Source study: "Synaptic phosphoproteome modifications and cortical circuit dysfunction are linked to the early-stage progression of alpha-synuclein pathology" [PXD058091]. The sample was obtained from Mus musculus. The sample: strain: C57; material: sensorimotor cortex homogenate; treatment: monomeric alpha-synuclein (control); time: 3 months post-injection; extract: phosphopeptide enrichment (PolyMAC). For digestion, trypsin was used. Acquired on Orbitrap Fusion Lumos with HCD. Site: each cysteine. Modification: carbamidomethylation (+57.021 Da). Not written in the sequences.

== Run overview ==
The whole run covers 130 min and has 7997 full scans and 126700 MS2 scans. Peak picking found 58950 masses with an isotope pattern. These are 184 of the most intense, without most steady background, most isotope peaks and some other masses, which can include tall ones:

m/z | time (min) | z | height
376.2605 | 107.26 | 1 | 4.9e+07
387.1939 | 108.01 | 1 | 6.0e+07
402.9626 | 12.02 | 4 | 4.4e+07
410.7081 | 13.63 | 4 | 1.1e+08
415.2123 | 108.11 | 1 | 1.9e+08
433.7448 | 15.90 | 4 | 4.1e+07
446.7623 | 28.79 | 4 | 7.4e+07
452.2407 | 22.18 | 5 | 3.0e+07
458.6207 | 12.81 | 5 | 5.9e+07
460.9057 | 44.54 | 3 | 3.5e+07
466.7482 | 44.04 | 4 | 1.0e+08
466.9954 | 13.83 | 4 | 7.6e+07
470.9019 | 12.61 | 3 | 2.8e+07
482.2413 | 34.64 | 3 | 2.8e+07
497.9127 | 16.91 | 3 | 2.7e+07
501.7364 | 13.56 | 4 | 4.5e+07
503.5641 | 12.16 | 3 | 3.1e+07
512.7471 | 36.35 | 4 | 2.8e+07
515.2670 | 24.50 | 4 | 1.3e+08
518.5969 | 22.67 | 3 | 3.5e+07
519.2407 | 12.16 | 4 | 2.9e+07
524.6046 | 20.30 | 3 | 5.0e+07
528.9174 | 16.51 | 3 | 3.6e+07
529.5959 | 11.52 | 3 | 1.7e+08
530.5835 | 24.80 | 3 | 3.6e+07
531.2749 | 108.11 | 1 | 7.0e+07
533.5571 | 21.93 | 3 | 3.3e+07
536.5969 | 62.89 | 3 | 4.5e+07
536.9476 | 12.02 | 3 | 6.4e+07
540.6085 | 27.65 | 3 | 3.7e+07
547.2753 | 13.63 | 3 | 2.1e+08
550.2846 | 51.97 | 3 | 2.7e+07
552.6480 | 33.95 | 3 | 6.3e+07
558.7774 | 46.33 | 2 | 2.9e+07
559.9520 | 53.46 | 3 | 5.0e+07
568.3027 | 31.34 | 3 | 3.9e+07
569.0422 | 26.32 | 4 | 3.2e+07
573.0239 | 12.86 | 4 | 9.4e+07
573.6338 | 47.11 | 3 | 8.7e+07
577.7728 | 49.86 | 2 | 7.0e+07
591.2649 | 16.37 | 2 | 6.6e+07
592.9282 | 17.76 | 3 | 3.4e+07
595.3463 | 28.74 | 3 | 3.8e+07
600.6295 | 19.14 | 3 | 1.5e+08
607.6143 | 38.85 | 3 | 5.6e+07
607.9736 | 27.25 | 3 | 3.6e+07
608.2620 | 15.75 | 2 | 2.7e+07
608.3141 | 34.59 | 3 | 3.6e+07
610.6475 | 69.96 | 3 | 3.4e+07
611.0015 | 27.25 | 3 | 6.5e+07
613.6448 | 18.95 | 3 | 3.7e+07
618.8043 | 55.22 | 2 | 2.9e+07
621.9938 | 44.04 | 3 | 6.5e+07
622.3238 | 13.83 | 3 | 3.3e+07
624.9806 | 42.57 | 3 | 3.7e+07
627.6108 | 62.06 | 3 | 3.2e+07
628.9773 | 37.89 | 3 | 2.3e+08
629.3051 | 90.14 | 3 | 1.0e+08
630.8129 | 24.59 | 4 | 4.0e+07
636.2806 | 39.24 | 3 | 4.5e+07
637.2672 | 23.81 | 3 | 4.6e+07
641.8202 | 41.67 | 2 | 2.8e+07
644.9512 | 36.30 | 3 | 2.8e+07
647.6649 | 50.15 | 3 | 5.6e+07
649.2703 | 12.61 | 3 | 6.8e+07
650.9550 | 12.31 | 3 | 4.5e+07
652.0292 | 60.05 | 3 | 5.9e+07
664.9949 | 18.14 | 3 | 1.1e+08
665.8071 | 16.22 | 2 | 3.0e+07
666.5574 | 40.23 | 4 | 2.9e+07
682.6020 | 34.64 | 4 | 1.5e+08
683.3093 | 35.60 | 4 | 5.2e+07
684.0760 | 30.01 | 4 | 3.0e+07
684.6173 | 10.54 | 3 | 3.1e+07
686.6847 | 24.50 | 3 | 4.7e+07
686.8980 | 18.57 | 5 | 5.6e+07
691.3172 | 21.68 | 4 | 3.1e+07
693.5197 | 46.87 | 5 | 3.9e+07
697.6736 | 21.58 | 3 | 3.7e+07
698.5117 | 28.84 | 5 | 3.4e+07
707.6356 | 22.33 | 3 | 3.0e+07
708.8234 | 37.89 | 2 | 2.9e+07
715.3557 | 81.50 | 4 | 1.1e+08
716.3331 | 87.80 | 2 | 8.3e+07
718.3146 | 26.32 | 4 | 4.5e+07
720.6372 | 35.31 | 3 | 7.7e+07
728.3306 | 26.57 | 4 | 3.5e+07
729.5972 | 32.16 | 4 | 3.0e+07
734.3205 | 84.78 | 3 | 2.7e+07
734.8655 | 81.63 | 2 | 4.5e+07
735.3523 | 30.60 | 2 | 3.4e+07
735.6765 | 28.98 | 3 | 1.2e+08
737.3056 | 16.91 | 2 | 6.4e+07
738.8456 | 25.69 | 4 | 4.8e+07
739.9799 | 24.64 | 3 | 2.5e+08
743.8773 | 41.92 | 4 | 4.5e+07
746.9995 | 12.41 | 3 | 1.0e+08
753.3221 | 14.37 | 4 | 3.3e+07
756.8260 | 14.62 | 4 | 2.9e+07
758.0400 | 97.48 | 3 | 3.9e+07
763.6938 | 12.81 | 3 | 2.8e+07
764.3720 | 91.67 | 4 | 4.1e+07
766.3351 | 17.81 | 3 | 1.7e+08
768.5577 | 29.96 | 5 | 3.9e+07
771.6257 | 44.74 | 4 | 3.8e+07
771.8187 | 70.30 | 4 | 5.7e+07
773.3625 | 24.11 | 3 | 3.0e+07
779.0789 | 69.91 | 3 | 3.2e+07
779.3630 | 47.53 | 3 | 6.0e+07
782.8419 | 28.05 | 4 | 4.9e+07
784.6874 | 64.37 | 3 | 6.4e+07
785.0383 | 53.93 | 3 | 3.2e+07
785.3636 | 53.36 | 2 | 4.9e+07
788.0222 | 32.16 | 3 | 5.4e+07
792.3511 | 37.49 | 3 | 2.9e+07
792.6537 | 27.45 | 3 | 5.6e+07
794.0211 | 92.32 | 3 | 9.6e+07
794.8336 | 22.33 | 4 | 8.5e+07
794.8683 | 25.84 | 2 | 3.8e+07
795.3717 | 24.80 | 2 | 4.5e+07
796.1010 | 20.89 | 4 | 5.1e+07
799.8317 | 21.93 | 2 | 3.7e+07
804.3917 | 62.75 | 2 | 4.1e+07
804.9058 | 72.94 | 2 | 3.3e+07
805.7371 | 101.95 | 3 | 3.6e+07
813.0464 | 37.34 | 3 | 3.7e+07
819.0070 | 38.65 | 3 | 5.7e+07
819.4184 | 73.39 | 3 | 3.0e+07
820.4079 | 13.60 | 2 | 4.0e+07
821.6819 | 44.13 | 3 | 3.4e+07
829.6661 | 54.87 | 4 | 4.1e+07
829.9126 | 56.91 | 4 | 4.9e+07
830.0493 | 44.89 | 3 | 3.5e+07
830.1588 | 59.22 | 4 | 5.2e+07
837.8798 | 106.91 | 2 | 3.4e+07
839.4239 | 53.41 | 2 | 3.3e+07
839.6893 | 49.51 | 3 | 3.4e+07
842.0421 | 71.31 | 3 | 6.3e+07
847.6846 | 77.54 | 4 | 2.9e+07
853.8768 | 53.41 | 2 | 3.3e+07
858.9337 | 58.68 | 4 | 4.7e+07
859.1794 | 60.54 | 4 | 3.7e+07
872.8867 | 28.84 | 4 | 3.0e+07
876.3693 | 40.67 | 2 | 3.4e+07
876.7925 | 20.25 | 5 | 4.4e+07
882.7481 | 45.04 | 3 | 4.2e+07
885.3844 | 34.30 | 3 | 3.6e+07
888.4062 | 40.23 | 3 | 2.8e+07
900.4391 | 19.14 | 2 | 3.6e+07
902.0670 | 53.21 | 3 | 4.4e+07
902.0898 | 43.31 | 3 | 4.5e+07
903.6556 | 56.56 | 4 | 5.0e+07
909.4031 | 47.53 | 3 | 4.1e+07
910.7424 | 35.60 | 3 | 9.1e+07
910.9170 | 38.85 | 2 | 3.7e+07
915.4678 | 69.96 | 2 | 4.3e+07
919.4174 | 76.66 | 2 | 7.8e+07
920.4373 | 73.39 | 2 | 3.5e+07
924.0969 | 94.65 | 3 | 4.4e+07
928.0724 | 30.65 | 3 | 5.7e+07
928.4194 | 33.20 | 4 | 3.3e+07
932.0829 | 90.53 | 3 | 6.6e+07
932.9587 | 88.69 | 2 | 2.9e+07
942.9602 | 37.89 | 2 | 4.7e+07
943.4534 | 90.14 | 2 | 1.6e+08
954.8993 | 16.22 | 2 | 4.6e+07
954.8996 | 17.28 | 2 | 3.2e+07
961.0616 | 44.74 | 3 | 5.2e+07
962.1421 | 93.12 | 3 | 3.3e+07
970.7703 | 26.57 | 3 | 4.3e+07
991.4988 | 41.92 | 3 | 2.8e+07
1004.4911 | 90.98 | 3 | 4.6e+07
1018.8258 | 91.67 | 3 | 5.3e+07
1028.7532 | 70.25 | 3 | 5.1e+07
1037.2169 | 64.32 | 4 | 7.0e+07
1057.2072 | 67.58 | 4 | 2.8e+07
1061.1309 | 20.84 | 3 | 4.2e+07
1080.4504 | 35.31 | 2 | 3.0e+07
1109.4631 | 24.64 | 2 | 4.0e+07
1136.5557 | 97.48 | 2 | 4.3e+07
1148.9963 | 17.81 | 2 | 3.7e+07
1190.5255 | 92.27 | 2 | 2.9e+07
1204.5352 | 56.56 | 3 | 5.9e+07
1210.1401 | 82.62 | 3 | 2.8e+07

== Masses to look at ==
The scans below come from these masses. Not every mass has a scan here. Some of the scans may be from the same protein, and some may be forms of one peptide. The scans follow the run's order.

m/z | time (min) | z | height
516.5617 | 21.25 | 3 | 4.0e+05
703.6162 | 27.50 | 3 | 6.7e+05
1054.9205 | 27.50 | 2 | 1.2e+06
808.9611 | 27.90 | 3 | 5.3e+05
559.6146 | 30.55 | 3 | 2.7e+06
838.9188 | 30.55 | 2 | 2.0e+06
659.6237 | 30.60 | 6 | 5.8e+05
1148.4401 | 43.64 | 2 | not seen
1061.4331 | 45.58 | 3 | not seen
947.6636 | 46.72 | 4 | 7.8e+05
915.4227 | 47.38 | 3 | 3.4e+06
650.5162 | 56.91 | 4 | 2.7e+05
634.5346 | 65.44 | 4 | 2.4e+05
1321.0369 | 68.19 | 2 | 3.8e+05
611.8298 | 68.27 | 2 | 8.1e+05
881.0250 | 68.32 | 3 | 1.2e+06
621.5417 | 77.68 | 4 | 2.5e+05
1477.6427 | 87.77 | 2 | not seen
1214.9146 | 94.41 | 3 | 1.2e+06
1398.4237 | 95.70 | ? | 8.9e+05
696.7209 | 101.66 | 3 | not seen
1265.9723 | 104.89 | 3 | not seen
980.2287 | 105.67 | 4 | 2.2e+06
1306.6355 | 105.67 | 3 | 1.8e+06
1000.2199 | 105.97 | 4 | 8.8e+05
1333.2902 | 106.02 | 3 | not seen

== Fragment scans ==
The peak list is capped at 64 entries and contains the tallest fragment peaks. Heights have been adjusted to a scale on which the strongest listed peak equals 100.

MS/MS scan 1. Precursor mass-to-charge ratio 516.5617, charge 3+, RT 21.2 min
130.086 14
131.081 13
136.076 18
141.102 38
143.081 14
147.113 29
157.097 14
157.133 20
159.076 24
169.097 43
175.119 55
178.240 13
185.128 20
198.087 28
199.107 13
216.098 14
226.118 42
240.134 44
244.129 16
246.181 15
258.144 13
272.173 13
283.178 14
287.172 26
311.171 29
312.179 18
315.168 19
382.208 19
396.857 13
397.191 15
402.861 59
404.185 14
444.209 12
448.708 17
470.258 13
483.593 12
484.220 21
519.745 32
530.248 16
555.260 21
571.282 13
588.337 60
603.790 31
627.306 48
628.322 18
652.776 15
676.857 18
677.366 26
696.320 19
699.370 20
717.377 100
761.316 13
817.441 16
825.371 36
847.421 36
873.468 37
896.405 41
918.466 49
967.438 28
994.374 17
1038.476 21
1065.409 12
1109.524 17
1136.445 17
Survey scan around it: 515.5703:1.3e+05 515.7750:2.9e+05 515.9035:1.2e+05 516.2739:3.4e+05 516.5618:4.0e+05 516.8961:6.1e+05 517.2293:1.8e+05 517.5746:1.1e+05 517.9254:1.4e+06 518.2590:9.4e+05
Call: GSVPAAAAES[Phospho]PSMHR 0.99
Peaks accounted for: {"y1": 175.119, "y5": 627.306, "int. PAA": 240.134, "b3-H2O": 226.118, "y8-H3PO4": 896.405, "y7-H3PO4": 825.371, "y10-H3PO4++": 519.745, "y12-H3PO4++": 603.790, "int. PAAA": 311.171, "y9-H3PO4": 967.438, "y10-H3PO4": 1038.476, "y11-H3PO4++": 555.260, "y9-H3PO4++": 484.220, "int. PAAAA": 382.208, "y6-H3PO4": 696.320, "y2": 312.179, "y11-H3PO4": 1109.524, "y8-H3PO4++": 448.708, "y10": 1136.445, "y8": 994.374, "b3": 244.129, "y4": 530.248, "y12++": 652.776, "y9": 1065.409}

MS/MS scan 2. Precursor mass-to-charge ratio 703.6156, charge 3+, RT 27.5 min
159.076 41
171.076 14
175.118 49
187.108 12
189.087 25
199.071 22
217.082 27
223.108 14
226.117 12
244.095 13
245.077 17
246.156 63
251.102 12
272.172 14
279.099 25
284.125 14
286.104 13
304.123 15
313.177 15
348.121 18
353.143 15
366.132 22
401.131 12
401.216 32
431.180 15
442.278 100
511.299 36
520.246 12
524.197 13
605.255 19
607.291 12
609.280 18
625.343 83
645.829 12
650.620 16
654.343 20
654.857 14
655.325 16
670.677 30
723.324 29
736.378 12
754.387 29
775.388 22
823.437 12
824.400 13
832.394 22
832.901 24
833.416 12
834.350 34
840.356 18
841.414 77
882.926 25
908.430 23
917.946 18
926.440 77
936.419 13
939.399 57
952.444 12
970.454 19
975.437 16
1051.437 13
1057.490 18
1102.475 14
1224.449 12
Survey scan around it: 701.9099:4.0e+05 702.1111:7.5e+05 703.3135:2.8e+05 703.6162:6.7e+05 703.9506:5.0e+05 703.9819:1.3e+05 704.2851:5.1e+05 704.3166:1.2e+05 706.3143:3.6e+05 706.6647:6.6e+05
Call: ASYDSVEDSSESENS[Phospho]PVAR 0.99
Peaks accounted for: {"y4": 442.278, "y6-H3PO4": 625.343, "y8-H3PO4": 841.414, "y2": 246.156, "y8": 939.399, "y1": 175.118, "b2": 159.076, "y5-H3PO4": 511.299, "y7-H2O": 834.350, "y6": 723.324, "y7-H3PO4": 754.387, "int. SE": 217.082, "int. SE-CO": 189.087, "int. YD": 279.099, "int. SE-H2O": 199.071, "int. SYD": 366.132, "y9-H3PO4": 970.454, "b6-H2O": 605.255, "y5": 609.280, "y10-H3PO4": 1057.490, "int. SYD-H2O": 348.121, "int. ED": 245.077, "b3-H2O": 304.123, "int. DSVE": 431.180, "y6-H3PO4++": 313.177, "int. SY-CO": 223.108, "b5": 524.197, "int. EN": 244.095, "int. SY": 251.102, "int. SV": 187.108}

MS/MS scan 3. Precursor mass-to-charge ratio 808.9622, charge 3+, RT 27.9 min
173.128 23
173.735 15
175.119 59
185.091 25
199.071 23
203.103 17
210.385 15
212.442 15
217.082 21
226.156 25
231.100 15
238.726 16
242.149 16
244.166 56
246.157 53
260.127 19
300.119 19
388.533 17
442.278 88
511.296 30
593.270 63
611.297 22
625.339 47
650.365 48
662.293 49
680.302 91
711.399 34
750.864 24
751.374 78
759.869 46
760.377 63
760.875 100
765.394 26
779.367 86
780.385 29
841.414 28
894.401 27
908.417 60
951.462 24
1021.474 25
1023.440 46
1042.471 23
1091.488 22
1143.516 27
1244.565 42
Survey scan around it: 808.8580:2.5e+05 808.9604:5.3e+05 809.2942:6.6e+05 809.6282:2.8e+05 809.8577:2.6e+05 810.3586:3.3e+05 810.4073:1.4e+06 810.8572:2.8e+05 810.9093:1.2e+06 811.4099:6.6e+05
Against scan 2, this peptide measures about 316.04 Da heavier. Recurring here: scan 2's y1, y2 and y4.
Call: RASYDSVEDS[Phospho]S[Phospho]ESENS[Phospho]PVAR 0.75 / RASYDSVEDSS[Phospho]ES[Phospho]ENS[Phospho]PVAR 0.15 / RASYDSVEDS[Phospho]SES[Phospho]ENS[Phospho]PVAR 0.10
Peaks accounted for (best match): {"b6": 680.302, "y4": 442.278, "b7": 779.367, "a7": 751.374, "b5": 593.270, "b8": 908.417, "y1": 175.119, "y2": 246.157, "b6-H2O": 662.293, "y6-H3PO4": 625.339, "b9": 1023.440, "y5-H3PO4": 511.296, "y8-H3PO4": 841.414, "int. ES-H2O": 199.071, "int. ES": 217.082}

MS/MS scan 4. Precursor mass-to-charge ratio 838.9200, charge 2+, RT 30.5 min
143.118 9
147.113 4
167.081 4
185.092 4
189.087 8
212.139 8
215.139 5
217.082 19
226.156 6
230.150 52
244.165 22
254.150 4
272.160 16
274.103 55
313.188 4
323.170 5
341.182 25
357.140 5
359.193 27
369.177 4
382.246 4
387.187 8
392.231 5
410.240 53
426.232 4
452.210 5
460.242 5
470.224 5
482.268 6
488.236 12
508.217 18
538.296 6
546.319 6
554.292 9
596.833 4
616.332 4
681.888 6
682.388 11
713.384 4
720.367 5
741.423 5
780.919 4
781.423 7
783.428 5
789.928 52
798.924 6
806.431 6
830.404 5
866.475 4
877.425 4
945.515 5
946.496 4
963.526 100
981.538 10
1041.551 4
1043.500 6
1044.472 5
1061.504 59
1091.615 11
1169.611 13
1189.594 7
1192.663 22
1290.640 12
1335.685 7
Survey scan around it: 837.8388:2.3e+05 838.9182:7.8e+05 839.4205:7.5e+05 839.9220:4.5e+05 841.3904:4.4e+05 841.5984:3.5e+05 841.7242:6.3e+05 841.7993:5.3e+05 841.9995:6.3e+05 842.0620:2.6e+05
Call: SEGITKPSLQQPS[Phospho]PK 0.99
Peaks accounted for: {"y9-H3PO4": 963.526, "y9": 1061.504, "b3": 274.103, "y4-H3PO4": 410.240, "p-H3PO4++": 789.928, "int. TK": 230.150, "a4": 359.193, "y2": 244.165, "y11-H3PO4": 1192.663, "b2": 217.082, "y4": 508.217, "int. GIT": 272.160, "b11": 1169.611, "y11": 1290.640, "b5": 488.236, "y10-H3PO4": 1091.615, "int. PSLQQ": 554.292, "b4": 387.187, "int. TK-H2O": 212.139, "a2": 189.087, "y10": 1189.594, "b13-H3PO4": 1335.685, "y2-H2O": 226.156, "y13-H3PO4++": 681.888, "y5-H3PO4": 538.296, "y9-H3PO4++": 482.268, "y9-H2O": 1043.500, "y10-H3PO4++": 546.319, "p-NH3++": 830.404, "b5-H2O": 470.224, "y9-NH3": 1044.472, "int. IT": 215.139, "a5": 460.242, "y11-H3PO4++": 596.833, "y1": 147.113, "y3-H3PO4": 313.188, "b6": 616.332, "int. PS": 185.092, "y8-H3PO4": 866.475, "b7": 713.384, "int. PS-H2O": 167.081, "int. PSLQ": 426.232, "b4-H2O": 369.177, "b10": 1041.551, "int. GIT-H2O": 254.150, "y7": 877.425}

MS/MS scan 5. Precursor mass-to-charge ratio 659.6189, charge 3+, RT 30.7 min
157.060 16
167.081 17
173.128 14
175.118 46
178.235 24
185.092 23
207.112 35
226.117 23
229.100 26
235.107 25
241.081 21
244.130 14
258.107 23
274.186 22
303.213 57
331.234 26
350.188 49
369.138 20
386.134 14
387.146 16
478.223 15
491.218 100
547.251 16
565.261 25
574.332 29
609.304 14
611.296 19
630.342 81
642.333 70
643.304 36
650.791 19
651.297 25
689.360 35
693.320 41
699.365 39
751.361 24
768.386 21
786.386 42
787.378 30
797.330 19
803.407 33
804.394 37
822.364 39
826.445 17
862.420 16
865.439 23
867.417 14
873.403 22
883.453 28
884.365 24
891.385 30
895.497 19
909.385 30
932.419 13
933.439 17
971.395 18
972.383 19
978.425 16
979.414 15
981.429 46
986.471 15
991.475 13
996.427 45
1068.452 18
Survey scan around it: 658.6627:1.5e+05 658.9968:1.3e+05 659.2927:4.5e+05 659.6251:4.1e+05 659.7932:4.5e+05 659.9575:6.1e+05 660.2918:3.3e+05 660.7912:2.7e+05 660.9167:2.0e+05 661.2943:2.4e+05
Call: KDSFSQESSPSS[Phospho]PSDLAK 0.85
Peaks accounted for: {"y9++": 491.218, "y6": 630.342, "y7-H3PO4++": 350.188, "y9": 981.429, "b9": 996.427, "b6": 693.320, "y7-H3PO4": 699.365, "b7": 822.364, "int. SF-CO": 207.112, "b8": 909.385, "b8-H2O": 891.385, "y9-H3PO4": 883.453, "y3": 331.234, "int. SF": 235.107, "b5": 565.261, "y8": 884.365, "int. QE": 258.107, "b2-H2O": 226.117, "int. SP": 185.092, "y10": 1068.452, "int. SP-H2O": 167.081, "b10++": 547.251, "b9-H2O": 978.425, "b9-NH3": 979.414, "b4": 478.223, "b2": 244.130}

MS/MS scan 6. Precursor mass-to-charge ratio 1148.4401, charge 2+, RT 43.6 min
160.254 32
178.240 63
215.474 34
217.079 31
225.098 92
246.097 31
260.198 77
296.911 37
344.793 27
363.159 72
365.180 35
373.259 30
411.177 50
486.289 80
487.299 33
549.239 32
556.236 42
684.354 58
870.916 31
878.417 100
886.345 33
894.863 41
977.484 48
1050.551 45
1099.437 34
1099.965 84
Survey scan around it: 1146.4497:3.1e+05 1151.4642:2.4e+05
Call: HSWHDEDDETFDES[Phospho]PELK 0.90
Peaks accounted for: {"b2": 225.098, "y4": 486.289, "y2": 260.198, "y6-H3PO4": 684.354, "b3": 411.177, "p-H3PO4++": 1099.437}

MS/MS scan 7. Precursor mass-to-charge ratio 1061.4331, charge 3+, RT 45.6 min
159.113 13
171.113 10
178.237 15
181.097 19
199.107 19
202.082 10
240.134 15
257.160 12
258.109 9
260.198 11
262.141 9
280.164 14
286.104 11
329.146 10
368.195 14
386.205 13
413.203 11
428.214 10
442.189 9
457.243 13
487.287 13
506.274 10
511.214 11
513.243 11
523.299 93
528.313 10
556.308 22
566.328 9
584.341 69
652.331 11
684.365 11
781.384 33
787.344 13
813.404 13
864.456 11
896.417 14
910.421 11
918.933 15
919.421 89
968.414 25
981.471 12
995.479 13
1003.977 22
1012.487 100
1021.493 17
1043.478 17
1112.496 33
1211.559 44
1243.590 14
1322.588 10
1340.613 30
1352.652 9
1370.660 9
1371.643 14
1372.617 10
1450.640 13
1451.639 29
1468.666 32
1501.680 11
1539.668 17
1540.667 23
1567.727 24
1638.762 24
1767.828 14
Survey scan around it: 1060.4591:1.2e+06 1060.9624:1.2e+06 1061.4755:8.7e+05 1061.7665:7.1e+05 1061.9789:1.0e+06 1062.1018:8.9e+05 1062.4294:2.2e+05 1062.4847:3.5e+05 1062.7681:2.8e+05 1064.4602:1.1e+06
Call: GGSLGCQTETDPDTQS[Phospho]PPYMGATS[Phospho]PPKDK 0.40
Peaks accounted for: {"y5": 584.341, "y13": 1468.666, "y13-NH3": 1451.639, "y4": 487.287, "y13-H2O": 1450.640, "b3": 202.082, "y5-H2O": 566.328, "y2": 262.141}

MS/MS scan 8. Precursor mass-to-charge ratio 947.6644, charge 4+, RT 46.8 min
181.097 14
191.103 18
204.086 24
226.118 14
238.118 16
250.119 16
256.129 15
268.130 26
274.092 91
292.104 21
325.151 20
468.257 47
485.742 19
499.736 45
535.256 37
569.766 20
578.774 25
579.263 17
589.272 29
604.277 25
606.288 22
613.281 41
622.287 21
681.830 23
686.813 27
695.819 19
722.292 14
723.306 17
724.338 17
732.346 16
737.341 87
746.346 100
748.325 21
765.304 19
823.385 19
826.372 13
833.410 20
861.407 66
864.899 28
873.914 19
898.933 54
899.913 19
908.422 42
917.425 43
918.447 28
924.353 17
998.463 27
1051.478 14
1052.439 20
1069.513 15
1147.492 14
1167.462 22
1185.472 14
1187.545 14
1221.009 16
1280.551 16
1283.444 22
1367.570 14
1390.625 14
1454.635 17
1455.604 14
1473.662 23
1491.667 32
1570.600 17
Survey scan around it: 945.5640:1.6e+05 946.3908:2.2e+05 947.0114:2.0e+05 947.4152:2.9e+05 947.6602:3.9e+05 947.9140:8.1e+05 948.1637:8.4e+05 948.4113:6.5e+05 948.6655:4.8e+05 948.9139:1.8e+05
Call: SRGEGSSSLHASSFTPGTSPTSVSSLDEDSDSS[Phospho]PSHK 0.70 / SRGEGSSSLHASSFTPGTSPTSVSSLDEDSDS[Phospho]SPSHK 0.15
Peaks accounted for (best match): {"b15++": 746.346, "b15-H2O++": 737.341, "b9": 861.407, "y4": 468.257, "b10++": 499.736, "b19++": 917.425, "b19-H2O++": 908.422, "b13-H2O++": 613.281, "b11++": 535.256, "b15": 1491.667, "b18-H2O++": 864.899, "b10": 998.463, "b14-H2O++": 686.813, "b12++": 578.774, "b15-H2O": 1473.662, "y11": 1283.444, "b13++": 622.287, "b8": 748.325, "b12-H2O++": 569.766, "a9": 833.410, "b14++": 695.819, "b17++": 823.385, "b18++": 873.914, "y14": 1570.600, "y8": 924.353, "int. TPG-H2O": 238.118, "int. TPG": 256.129, "b11": 1069.513, "y28-NH3++": 1455.604, "y4-NH3++": 226.118, "b14": 1390.625, "b11-H2O": 1051.478, "y6": 722.292, "y11-H3PO4": 1185.472, "b25-H2O++": 1187.545, "y8-H3PO4": 826.372}

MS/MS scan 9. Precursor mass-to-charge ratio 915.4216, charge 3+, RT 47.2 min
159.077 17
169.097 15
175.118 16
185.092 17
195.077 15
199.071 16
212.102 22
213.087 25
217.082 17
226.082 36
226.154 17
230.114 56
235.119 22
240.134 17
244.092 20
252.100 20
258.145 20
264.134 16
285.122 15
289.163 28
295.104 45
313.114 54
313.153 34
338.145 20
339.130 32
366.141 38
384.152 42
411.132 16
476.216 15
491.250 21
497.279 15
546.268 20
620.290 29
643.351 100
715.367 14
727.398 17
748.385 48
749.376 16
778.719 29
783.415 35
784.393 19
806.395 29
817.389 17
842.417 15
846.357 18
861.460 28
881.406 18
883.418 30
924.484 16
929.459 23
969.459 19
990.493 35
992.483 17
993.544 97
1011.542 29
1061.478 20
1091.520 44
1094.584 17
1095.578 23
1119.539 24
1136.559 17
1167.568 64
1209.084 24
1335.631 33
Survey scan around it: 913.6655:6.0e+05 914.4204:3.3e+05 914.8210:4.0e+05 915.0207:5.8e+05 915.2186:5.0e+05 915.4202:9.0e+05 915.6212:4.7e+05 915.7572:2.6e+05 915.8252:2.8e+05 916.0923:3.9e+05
Call: TQT[Phospho]PSETRDISISEEEIKESQEK 0.90
Peaks accounted for: {"y20++": 1167.568, "b2": 230.114, "y6": 748.385, "y8": 990.493, "b3-H3PO4": 313.153, "y11": 1335.631, "b8-H3PO4": 883.418, "y20+++": 778.719, "y5": 620.290, "y7": 861.460, "b2-NH3": 213.087, "y21-H3PO4++": 1209.084, "y9": 1119.539, "b2-H2O": 212.102, "y4": 491.250, "y2-H2O": 258.145, "b3": 411.132}

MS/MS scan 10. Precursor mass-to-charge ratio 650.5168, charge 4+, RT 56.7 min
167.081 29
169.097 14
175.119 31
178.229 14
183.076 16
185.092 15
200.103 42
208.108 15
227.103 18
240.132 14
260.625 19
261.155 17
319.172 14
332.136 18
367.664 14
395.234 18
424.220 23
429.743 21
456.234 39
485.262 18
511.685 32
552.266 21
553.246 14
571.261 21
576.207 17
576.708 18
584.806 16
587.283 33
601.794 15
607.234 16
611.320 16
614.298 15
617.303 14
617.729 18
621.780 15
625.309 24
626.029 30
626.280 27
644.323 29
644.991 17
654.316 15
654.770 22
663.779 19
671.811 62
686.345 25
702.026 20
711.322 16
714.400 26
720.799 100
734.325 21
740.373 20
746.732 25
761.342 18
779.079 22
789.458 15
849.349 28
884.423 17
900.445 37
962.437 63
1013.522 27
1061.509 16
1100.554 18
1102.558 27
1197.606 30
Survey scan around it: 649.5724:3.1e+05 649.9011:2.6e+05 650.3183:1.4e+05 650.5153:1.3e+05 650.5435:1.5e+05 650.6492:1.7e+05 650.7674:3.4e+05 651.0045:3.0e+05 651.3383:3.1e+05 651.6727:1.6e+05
Call: HSWHDEDDETFDES[Phospho]PELKFR 0.90
Peaks accounted for: {"b8++": 511.685, "y1": 175.119, "p-H3PO4++++": 626.029, "p-H3PO4++++ iso1": 626.280, "y9-H3PO4": 1102.558, "y10-H3PO4++": 625.309, "y7-H3PO4++": 429.743, "b10-H2O++": 617.729, "y6++": 395.234, "b9++ iso1": 576.708, "b5++": 332.136, "b9++": 576.207, "y6": 789.458}

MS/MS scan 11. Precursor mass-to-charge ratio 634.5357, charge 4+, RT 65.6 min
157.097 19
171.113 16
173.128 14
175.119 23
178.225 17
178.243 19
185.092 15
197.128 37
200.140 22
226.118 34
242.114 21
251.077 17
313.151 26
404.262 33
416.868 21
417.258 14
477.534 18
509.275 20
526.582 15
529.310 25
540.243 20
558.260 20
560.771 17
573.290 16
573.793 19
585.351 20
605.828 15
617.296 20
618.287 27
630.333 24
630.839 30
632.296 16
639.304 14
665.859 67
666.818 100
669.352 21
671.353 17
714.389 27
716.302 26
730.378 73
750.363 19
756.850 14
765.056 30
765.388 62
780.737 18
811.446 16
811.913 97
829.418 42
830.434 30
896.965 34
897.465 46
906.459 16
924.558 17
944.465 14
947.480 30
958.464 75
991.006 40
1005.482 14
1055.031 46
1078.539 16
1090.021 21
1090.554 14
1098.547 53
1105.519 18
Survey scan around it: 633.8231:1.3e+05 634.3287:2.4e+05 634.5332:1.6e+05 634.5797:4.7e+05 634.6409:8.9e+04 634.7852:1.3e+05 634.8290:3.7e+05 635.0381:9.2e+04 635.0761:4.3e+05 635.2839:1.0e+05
Call: LRFPAEDEFPDLS[Phospho]SHNNHMAK 0.65 / LRFPAEDEFPDLSS[Phospho]HNNHMAK 0.25
Peaks accounted for (best match): {"y12-H3PO4++": 666.818, "b8": 958.464, "b7": 829.418, "b6": 714.389, "y11-H3PO4++": 618.287, "y2-H2O": 200.140, "b5": 585.351, "b13-H3PO4++": 750.363, "b9": 1105.519, "y12+++": 477.534, "y10-H3PO4++": 560.771, "b3": 417.258}

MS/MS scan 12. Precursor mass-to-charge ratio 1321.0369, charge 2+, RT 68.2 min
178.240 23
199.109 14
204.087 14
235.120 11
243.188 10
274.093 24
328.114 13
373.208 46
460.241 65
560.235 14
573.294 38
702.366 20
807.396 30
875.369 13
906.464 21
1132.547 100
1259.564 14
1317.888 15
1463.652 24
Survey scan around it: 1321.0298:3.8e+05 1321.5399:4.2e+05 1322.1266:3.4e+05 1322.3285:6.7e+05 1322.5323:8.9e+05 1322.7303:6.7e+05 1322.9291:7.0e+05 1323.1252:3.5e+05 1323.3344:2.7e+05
Call: SSCSEYS[Phospho]PSIESDPEGFEISPEK 0.55 / SSCSEYSPS[Phospho]IESDPEGFEISPEK 0.05 / SSCSEY[Phospho]SPSIESDPEGFEISPEK 0.05 / S[Phospho]SCSEYSPSIESDPEGFEISPEK 0.05
Peaks accounted for (best match): {"y10": 1132.547, "y4": 460.241, "y3": 373.208, "y13": 1463.652, "y8": 906.464, "y6": 702.366, "int. PEGFE": 560.235}

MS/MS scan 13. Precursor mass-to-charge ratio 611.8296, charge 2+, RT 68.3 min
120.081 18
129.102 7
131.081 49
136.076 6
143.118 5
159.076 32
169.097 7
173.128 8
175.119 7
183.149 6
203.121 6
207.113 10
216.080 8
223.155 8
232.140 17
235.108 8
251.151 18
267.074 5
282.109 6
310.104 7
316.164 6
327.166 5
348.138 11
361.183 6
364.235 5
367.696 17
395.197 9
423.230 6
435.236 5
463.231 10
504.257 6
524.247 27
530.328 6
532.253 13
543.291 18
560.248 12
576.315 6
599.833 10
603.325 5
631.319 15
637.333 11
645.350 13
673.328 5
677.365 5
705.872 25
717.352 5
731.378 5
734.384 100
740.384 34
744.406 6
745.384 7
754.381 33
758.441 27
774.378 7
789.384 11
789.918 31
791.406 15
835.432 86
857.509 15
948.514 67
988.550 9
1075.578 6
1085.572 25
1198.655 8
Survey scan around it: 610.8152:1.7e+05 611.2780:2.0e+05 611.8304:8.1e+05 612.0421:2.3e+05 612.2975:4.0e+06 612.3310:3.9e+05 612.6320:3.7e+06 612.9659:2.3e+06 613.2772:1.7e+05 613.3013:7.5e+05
Call: FSMVIDNGIVK 0.90
Peaks accounted for: {"y7": 758.441, "Imm-F": 120.081, "y8": 857.509, "y6": 645.350, "b3-H2O": 348.138, "a2": 207.113, "y9": 988.550, "b2": 235.108, "y1-H2O": 129.102, "y10": 1075.578, "y5": 530.328}

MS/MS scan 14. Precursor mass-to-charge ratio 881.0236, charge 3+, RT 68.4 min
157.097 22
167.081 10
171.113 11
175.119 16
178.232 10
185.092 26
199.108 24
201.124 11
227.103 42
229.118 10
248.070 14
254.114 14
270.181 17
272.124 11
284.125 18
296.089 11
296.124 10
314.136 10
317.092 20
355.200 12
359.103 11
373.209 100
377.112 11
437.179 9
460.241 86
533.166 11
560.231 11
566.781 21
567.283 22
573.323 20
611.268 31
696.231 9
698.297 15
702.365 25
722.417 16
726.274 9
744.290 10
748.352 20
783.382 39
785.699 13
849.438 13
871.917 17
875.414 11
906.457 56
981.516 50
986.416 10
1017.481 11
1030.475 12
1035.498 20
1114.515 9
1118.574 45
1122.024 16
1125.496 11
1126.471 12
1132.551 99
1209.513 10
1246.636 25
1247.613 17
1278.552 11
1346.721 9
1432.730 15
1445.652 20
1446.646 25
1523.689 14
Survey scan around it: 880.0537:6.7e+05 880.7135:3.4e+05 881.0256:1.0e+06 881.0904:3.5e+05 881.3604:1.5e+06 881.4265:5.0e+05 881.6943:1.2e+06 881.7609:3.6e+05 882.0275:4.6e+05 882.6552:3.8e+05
Call: SSCSEYSPSIES[Phospho]DPEGFEISPEK 0.70 / SSCSEYS[Phospho]PSIESDPEGFEISPEK 0.05 / SSCSEYSPS[Phospho]IESDPEGFEISPEK 0.05
Peaks accounted for (best match): {"y3": 373.209, "y10": 1132.551, "y4": 460.241, "y8": 906.457, "int. PE": 227.103, "int. SP": 185.092, "y6": 702.365, "y13-H3PO4 iso1": 1446.646, "int. PE-CO": 199.108, "y10++ iso1": 567.283, "int. SP-CO": 157.097, "y10++": 566.781, "y5": 573.323, "b3-H2O": 317.092, "y13-H3PO4": 1445.652, "y9": 1035.498, "int. PEG": 284.125, "y16-H3PO4++": 871.917, "int. SPS-H2O": 254.114, "int. SC": 248.070, "y7": 849.438, "y3-H2O": 355.200, "int. CSE-H2O": 359.103, "y9-H2O": 1017.481, "int. SI": 201.124, "int. SPS": 272.124, "b5-H2O": 533.166, "int. CSE": 377.112, "int. PEGFE": 560.231, "int. SPE": 314.136, "int. SPE-H2O": 296.124, "int. SP-H2O": 167.081, "b6-H2O": 696.231}
Another precursor seems to contribute: LGVEPSHDDCVSVQHVCTIVSFR [z=3] - b2 171.113, y1 175.119, b3 270.181, y6 722.417, y8 981.516, y9 1118.574, y10 1246.636, y12 1432.730, b14 1523.689

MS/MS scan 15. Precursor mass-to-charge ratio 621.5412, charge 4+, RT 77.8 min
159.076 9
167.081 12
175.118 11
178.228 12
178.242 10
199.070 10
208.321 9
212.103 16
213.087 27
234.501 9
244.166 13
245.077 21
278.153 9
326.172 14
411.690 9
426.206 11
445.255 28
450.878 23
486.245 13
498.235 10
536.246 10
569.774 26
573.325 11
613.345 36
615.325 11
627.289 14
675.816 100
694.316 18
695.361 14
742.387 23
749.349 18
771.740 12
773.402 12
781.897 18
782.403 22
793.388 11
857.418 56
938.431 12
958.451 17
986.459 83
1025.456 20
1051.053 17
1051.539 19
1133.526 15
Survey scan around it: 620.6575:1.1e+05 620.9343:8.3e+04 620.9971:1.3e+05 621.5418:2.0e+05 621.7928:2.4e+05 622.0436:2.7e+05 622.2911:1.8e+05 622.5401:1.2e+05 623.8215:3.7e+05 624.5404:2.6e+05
Call: [Formyl]-LRFPAEDEFPDLSSHNNHMAK 0.80
Peaks accounted for: {"y12++": 675.816, "b8": 986.459, "b7": 857.418, "b5": 613.345, "b3": 445.255, "int. PD": 213.087, "y10++": 569.774, "y12+++": 450.878, "b6": 742.387, "int. ED": 245.077, "y9": 1025.456, "y13++": 749.349, "b9": 1133.526, "y11++": 627.289, "int. PDL": 326.172, "y4": 486.245, "y8": 938.431}

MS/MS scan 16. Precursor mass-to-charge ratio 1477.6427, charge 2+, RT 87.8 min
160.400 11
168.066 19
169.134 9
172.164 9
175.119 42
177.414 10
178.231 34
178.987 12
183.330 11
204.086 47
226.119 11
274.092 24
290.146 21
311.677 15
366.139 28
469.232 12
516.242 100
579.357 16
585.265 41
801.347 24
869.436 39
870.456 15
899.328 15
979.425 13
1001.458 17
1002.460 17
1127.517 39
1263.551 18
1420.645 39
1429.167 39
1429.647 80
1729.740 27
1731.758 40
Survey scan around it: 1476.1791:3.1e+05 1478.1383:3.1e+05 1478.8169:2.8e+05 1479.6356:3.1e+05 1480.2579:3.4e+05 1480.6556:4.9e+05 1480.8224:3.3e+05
Call: KTTLYFDEEPELEMESLTDS[Phospho]PEDR 0.90
Peaks accounted for: {"y4": 516.242, "y1": 175.119, "y5-H3PO4": 585.265, "b9": 1127.517, "b7": 869.436, "y15-H3PO4": 1729.740, "y7-H3PO4": 801.347, "y2": 290.146, "y21-H3PO4++": 1263.551, "y9-H3PO4 iso1": 1002.460, "y9-H3PO4": 1001.458, "y7": 899.328, "int. EPEL": 469.232}

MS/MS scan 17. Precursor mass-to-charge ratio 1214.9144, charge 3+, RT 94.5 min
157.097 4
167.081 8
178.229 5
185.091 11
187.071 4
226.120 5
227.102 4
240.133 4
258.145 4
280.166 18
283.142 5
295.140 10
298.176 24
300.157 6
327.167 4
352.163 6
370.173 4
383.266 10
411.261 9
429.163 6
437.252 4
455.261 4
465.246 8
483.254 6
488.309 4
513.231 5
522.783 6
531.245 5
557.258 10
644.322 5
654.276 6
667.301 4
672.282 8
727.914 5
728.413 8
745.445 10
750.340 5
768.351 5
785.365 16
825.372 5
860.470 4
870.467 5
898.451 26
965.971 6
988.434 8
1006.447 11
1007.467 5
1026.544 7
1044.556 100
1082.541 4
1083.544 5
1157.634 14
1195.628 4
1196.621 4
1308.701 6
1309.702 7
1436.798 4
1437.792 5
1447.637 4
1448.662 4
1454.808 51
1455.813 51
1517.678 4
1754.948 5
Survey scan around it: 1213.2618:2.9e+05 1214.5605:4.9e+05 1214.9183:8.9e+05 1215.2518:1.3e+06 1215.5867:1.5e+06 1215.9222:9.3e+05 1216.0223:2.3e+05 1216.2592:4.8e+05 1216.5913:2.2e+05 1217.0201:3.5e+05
Call: SPQGLSDTGYSSDGISGS[Phospho]LGEIPSLIPSDEKDLLK 0.30 / SPQGLSDTGYSS[Phospho]DGISGSLGEIPSLIPSDEKDLLK 0.25 / SPQGLSDTGYSSDGIS[Phospho]GSLGEIPSLIPSDEKDLLK 0.20 / SPQGLSDTGYS[Phospho]SDGISGSLGEIPSLIPSDEKDLLK 0.10
Peaks accounted for (best match): {"y9": 1044.556, "y13": 1454.808, "y13 iso1": 1455.813, "int. IPS": 298.176, "int. IPS-H2O": 280.166, "y10": 1157.634, "b10": 1006.447, "b2": 185.091, "b3-H2O": 295.140, "y6": 745.445, "int. PSDEK": 557.258, "int. IPSL": 411.261, "int. PSDEKD": 672.282, "b2-H2O": 167.081, "y6-NH3": 728.413, "b5-H2O": 465.246, "b10-H2O": 988.434, "y9-H2O": 1026.544, "int. PSDE": 429.163, "b5": 483.254, "int. LGE": 300.157, "y9++": 522.783, "b4-H2O": 352.163, "b8-H2O": 768.351, "int. PQ": 226.120, "y13-NH3": 1437.792, "int. PQG": 283.142, "y13++": 727.914, "b9-H2O": 825.372, "a2": 157.097, "b4": 370.173, "int. EK": 258.145, "y7": 860.470, "b15-H2O": 1447.637, "int. GE": 187.071, "b7-H2O": 667.301, "y13-H2O": 1436.798, "y4": 488.309, "a5": 455.261, "int. EK-H2O": 240.133}

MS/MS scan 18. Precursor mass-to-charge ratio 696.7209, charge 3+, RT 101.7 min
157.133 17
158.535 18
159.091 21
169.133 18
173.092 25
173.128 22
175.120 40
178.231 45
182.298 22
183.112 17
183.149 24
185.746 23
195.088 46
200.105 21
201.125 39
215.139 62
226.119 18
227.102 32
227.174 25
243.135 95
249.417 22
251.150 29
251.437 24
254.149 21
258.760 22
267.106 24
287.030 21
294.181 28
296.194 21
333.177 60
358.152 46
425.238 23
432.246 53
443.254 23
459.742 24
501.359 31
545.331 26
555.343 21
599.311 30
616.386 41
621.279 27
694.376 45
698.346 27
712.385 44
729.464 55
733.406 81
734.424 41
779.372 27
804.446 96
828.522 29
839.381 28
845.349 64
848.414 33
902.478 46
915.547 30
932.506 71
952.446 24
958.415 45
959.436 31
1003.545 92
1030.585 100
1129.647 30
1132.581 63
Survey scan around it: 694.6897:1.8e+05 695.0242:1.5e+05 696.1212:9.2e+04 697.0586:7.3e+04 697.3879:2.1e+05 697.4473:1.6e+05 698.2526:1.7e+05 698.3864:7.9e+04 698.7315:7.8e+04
Call: LESTVLSILEAQASTLVGEK 0.90
Peaks accounted for: {"y8": 804.446, "b2": 243.135, "y10": 1003.545, "y7": 733.406, "y9": 932.506, "y11": 1132.581, "a2": 215.139, "y3": 333.177, "y4": 432.246, "b7-H2O": 712.385, "y5": 545.331, "int. SILE": 443.254}

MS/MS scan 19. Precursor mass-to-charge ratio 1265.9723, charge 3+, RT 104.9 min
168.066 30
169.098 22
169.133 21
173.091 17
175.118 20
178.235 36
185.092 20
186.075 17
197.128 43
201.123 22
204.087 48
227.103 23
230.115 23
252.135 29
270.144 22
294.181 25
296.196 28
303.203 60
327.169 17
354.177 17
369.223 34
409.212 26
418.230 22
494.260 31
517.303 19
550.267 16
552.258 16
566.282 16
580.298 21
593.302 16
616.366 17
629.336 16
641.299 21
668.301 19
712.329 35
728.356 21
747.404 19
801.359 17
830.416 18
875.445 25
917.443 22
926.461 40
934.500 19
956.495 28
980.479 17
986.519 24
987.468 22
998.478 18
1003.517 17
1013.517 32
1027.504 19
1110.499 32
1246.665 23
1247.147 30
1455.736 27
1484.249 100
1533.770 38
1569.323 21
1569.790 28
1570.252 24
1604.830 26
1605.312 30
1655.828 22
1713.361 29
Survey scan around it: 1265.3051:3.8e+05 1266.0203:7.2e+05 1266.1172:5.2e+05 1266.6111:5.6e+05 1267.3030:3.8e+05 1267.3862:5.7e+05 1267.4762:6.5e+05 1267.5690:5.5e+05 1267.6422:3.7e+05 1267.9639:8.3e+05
Call: GTGGVDTAAVGGVFDVSN[Deamidated]ADRLGFSEVELVQMVVDGVK 0.65 / GTGGVDTAAVGGVFDVSNADRLGFSEVELVQ[Deamidated]MVVDGVK 0.15
Peaks accounted for (best match): {"y28++": 1484.249, "y3": 303.203, "y29++": 1533.770, "b9-H2O": 712.329, "y27++": 1455.736, "y31++": 1604.830, "y4": 418.230, "y30++": 1569.323, "b8-H2O": 641.299, "y7": 747.404, "y5": 517.303, "y6": 616.366, "b5-H2O": 354.177}

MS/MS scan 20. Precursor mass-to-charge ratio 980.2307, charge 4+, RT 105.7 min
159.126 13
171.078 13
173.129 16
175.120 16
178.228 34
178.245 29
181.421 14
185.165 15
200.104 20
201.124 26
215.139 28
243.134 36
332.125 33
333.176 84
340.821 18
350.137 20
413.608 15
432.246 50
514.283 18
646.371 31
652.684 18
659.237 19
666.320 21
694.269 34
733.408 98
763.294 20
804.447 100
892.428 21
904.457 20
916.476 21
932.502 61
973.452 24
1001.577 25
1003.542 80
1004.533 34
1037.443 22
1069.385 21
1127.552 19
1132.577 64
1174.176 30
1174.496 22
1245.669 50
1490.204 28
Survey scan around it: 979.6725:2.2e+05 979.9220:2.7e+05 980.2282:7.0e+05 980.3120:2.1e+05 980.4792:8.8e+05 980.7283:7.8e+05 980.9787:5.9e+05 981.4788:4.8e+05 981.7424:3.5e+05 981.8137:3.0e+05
Call: DSFSQESSPSS[Phospho]PSDLAKLESTVLSILEAQASTLVGEK 0.35 / DSFSQESS[Phospho]PSSPSDLAKLESTVLSILEAQASTLVGEK 0.20 / DSFSQESSPS[Phospho]SPSDLAKLESTVLSILEAQASTLVGEK 0.10 / DSFSQESSPSSPS[Phospho]DLAKLESTVLSILEAQASTLVGEK 0.05
Peaks accounted for (best match): {"y8": 804.447, "y7": 733.408, "y3": 333.176, "y10": 1003.542, "y11": 1132.577, "y9": 932.502, "y12": 1245.669, "y4": 432.246, "int. LE": 243.134, "b6": 694.269, "b3-H2O": 332.125, "y6": 646.371, "int. TL": 215.139, "int. TV": 201.124, "b7-H2O": 763.294, "b3": 350.137, "int. AQ": 200.104, "int. TV-CO": 173.129}

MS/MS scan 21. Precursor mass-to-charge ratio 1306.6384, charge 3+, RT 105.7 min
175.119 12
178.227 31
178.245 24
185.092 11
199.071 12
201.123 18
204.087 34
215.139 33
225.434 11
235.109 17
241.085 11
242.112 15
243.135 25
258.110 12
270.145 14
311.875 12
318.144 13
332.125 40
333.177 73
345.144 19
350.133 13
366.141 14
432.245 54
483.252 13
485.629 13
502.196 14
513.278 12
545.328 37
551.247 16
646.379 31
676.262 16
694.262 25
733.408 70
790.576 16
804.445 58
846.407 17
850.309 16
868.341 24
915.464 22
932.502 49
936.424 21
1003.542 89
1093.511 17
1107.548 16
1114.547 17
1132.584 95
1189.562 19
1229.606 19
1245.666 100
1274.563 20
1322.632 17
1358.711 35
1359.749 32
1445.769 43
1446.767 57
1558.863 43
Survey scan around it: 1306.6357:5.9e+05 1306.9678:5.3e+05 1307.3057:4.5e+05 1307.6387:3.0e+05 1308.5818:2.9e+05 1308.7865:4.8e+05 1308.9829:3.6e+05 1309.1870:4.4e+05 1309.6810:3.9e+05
Call: DSFSQESSPSS[Phospho]PSDLAKLESTVLSILEAQASTLVGEK 0.45 / DSFSQESS[Phospho]PSSPSDLAKLESTVLSILEAQASTLVGEK 0.15 / DSFSQESSPSSPS[Phospho]DLAKLESTVLSILEAQASTLVGEK 0.10 / DSFSQESSPS[Phospho]SPSDLAKLESTVLSILEAQASTLVGEK 0.10
Peaks accounted for (best match): {"y12": 1245.666, "y11": 1132.584, "y10": 1003.542, "y3": 333.177, "y7": 733.408, "y8": 804.445, "y14 iso1": 1446.767, "y4": 432.245, "y9": 932.502, "y14": 1445.769, "y15": 1558.863, "b3-H2O": 332.125, "y5": 545.328, "int. TL": 215.139, "y6": 646.379, "int. LE": 243.135, "b6": 694.262, "int. TV": 201.123, "int. SF": 235.109, "b6-H2O": 676.262, "b3": 350.133, "int. QE": 258.110, "int. SP": 185.092}

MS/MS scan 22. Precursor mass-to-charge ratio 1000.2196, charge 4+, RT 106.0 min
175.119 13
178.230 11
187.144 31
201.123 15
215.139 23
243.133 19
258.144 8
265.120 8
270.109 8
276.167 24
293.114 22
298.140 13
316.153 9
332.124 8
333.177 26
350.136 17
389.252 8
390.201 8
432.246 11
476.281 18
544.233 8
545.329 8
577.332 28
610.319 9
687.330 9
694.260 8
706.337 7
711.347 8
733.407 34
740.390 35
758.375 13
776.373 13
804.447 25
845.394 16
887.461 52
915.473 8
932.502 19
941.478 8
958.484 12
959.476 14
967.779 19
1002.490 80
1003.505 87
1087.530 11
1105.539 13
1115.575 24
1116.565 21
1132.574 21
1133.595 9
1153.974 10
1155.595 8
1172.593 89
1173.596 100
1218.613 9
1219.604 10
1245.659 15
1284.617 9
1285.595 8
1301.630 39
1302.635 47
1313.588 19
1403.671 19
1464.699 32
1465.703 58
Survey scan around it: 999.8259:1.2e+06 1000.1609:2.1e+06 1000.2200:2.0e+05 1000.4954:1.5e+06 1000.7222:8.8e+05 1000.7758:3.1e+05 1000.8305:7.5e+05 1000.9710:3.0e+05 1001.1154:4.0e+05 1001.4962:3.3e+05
Call: DSFSQESS[Phospho]PSS[Phospho]PSDLAKLESTVLSILEAQASTLVGEK 0.25 / DSFSQESS[Phospho]PS[Phospho]SPSDLAKLESTVLSILEAQASTLVGEK 0.05 / DSFSQESS[Phospho]PSSPS[Phospho]DLAKLESTVLSILEAQASTLVGEK 0.05 / DSFSQES[Phospho]S[Phospho]PSSPSDLAKLESTVLSILEAQASTLVGEK 0.05
Peaks accounted for (best match): {"y7": 733.407, "y3": 333.177, "y8": 804.447, "y11-NH3": 1115.575, "y11": 1132.574, "y9": 932.502, "b3": 350.136, "y12": 1245.659, "y4": 432.246, "y3-NH3": 316.153, "y2-H2O": 258.144, "y5": 545.329, "y9-NH3": 915.473, "b3-H2O": 332.124, "b6": 694.260}
Another precursor seems to contribute: TLSSSTQASIEIDSLYEGIDFYTSITR [z=3] - y1 175.119, b2 215.139, y2 276.167, y3 389.252, y4 476.281, y5 577.332, y6 740.390, b8 776.373, y7 887.461, y8 1002.490, b11 1105.539, y10 1172.593, b12 1218.613, y11 1301.630, y12 1464.699

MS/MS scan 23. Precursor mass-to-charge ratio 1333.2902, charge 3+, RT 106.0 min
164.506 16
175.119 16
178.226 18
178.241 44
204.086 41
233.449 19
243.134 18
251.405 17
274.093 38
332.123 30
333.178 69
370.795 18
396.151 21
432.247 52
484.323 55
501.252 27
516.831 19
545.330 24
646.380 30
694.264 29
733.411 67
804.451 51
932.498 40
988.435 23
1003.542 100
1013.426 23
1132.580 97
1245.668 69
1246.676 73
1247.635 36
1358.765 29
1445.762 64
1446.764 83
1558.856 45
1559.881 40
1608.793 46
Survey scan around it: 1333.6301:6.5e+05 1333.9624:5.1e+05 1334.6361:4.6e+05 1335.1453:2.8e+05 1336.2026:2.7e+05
Call: DSFSQESS[Phospho]PSS[Phospho]PSDLAKLESTVLSILEAQASTLVGEK 0.25 / DSFSQESS[Phospho]PS[Phospho]SPSDLAKLESTVLSILEAQASTLVGEK 0.05 / DSFSQESS[Phospho]PSSPS[Phospho]DLAKLESTVLSILEAQASTLVGEK 0.05 / DSFSQESSPS[Phospho]S[Phospho]PSDLAKLESTVLSILEAQASTLVGEK 0.05
Peaks accounted for (best match): {"y10": 1003.542, "y11": 1132.580, "y14 iso1": 1446.764, "y12 iso1": 1246.676, "y3": 333.178, "y12": 1245.668, "y7": 733.411, "y14": 1445.762, "y4": 432.247, "y8": 804.451, "y15": 1558.856, "y9": 932.498, "y6": 646.380, "b3-H2O": 332.123, "b6": 694.264, "y13": 1358.765, "y5": 545.330, "int. LE": 243.134}

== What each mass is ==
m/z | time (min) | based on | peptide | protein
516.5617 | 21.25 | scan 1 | GSVPAAAAES[Phospho]PSMHR | Pclo
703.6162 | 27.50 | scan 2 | ASYDSVEDSSESENS[Phospho]PVAR | Pclo
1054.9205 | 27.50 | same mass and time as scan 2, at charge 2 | ASYDSVEDSSESENS[Phospho]PVAR | Pclo
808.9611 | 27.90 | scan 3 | RASYDSVEDS[Phospho]S[Phospho]ESENS[Phospho]PVAR (site uncertain) | Pclo
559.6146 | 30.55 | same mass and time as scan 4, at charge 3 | SEGITKPSLQQPS[Phospho]PK | Pclo
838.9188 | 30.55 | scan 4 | SEGITKPSLQQPS[Phospho]PK | Pclo
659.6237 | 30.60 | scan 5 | KDSFSQESSPSS[Phospho]PSDLAK | Pclo
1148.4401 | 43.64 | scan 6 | HSWHDEDDETFDES[Phospho]PELK | Pclo
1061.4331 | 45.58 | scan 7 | GGSLGCQTETDPDTQS[Phospho]PPYMGATS[Phospho]PPKDK (only a guess) | Pclo, if the peptide is right
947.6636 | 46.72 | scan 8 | SRGEGSSSLHASSFTPGTSPTSVSSLDEDSDSS[Phospho]PSHK (site uncertain) | Pclo
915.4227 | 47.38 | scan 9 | TQT[Phospho]PSETRDISISEEEIKESQEK | Pclo
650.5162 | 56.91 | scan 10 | HSWHDEDDETFDES[Phospho]PELKFR | Pclo
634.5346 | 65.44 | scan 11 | LRFPAEDEFPDLS[Phospho]SHNNHMAK (site uncertain) | Ckb
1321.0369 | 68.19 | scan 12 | SSCSEYS[Phospho]PSIESDPEGFEISPEK (uncertain) | Pclo, if the peptide is right
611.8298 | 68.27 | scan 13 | FSMVIDNGIVK | Prdx5
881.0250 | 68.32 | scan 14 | SSCSEYSPSIES[Phospho]DPEGFEISPEK (uncertain) | Pclo, if the peptide is right
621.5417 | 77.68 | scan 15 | [Formyl]-LRFPAEDEFPDLSSHNNHMAK (uncertain) | Ckb, if the peptide is right
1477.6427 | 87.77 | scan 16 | KTTLYFDEEPELEMESLTDS[Phospho]PEDR | Pclo
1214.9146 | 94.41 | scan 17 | SPQGLSDTGYSSDGISGS[Phospho]LGEIPSLIPSDEKDLLK (site uncertain) | Pclo
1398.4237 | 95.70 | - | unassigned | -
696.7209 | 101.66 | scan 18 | LESTVLSILEAQASTLVGEK | Pclo
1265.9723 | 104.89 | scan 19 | GTGGVDTAAVGGVFDVSN[Deamidated]ADRLGFSEVELVQMVVDGVK (site uncertain) | Ckb
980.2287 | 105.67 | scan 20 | DSFSQESSPSS[Phospho]PSDLAKLESTVLSILEAQASTLVGEK (only a guess) | Pclo, if the peptide is right
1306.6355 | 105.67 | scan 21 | DSFSQESSPSS[Phospho]PSDLAKLESTVLSILEAQASTLVGEK (only a guess) | Pclo, if the peptide is right
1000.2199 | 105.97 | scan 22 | DSFSQESS[Phospho]PSS[Phospho]PSDLAKLESTVLSILEAQASTLVGEK (only a guess) | Pclo, if the peptide is right
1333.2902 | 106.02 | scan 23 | DSFSQESS[Phospho]PSS[Phospho]PSDLAKLESTVLSILEAQASTLVGEK (only a guess) | Pclo, if the peptide is right

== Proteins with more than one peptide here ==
- Scans 1, 2, 3, 4, 5, 6, 8, 9, 10, 16, 17 and 18: 12 peptides of Protein piccolo (Pclo, Q9QYX7). These scans cover residues 66-80, 200-214, 1292-1326, 1330-1367, 1388-1410, 1442-1461, 1562-1581 and 1623-1683 of its 5068 residues. Scans 7, 12, 14, 20, 21, 22 and 23 may belong here too.
- Scans 11 and 19: 2 peptides of Creatine kinase B-type (Ckb, Q04447). These scans cover residues 12-32 and 321-358 of its 381 residues. Scan 15 may belong here too.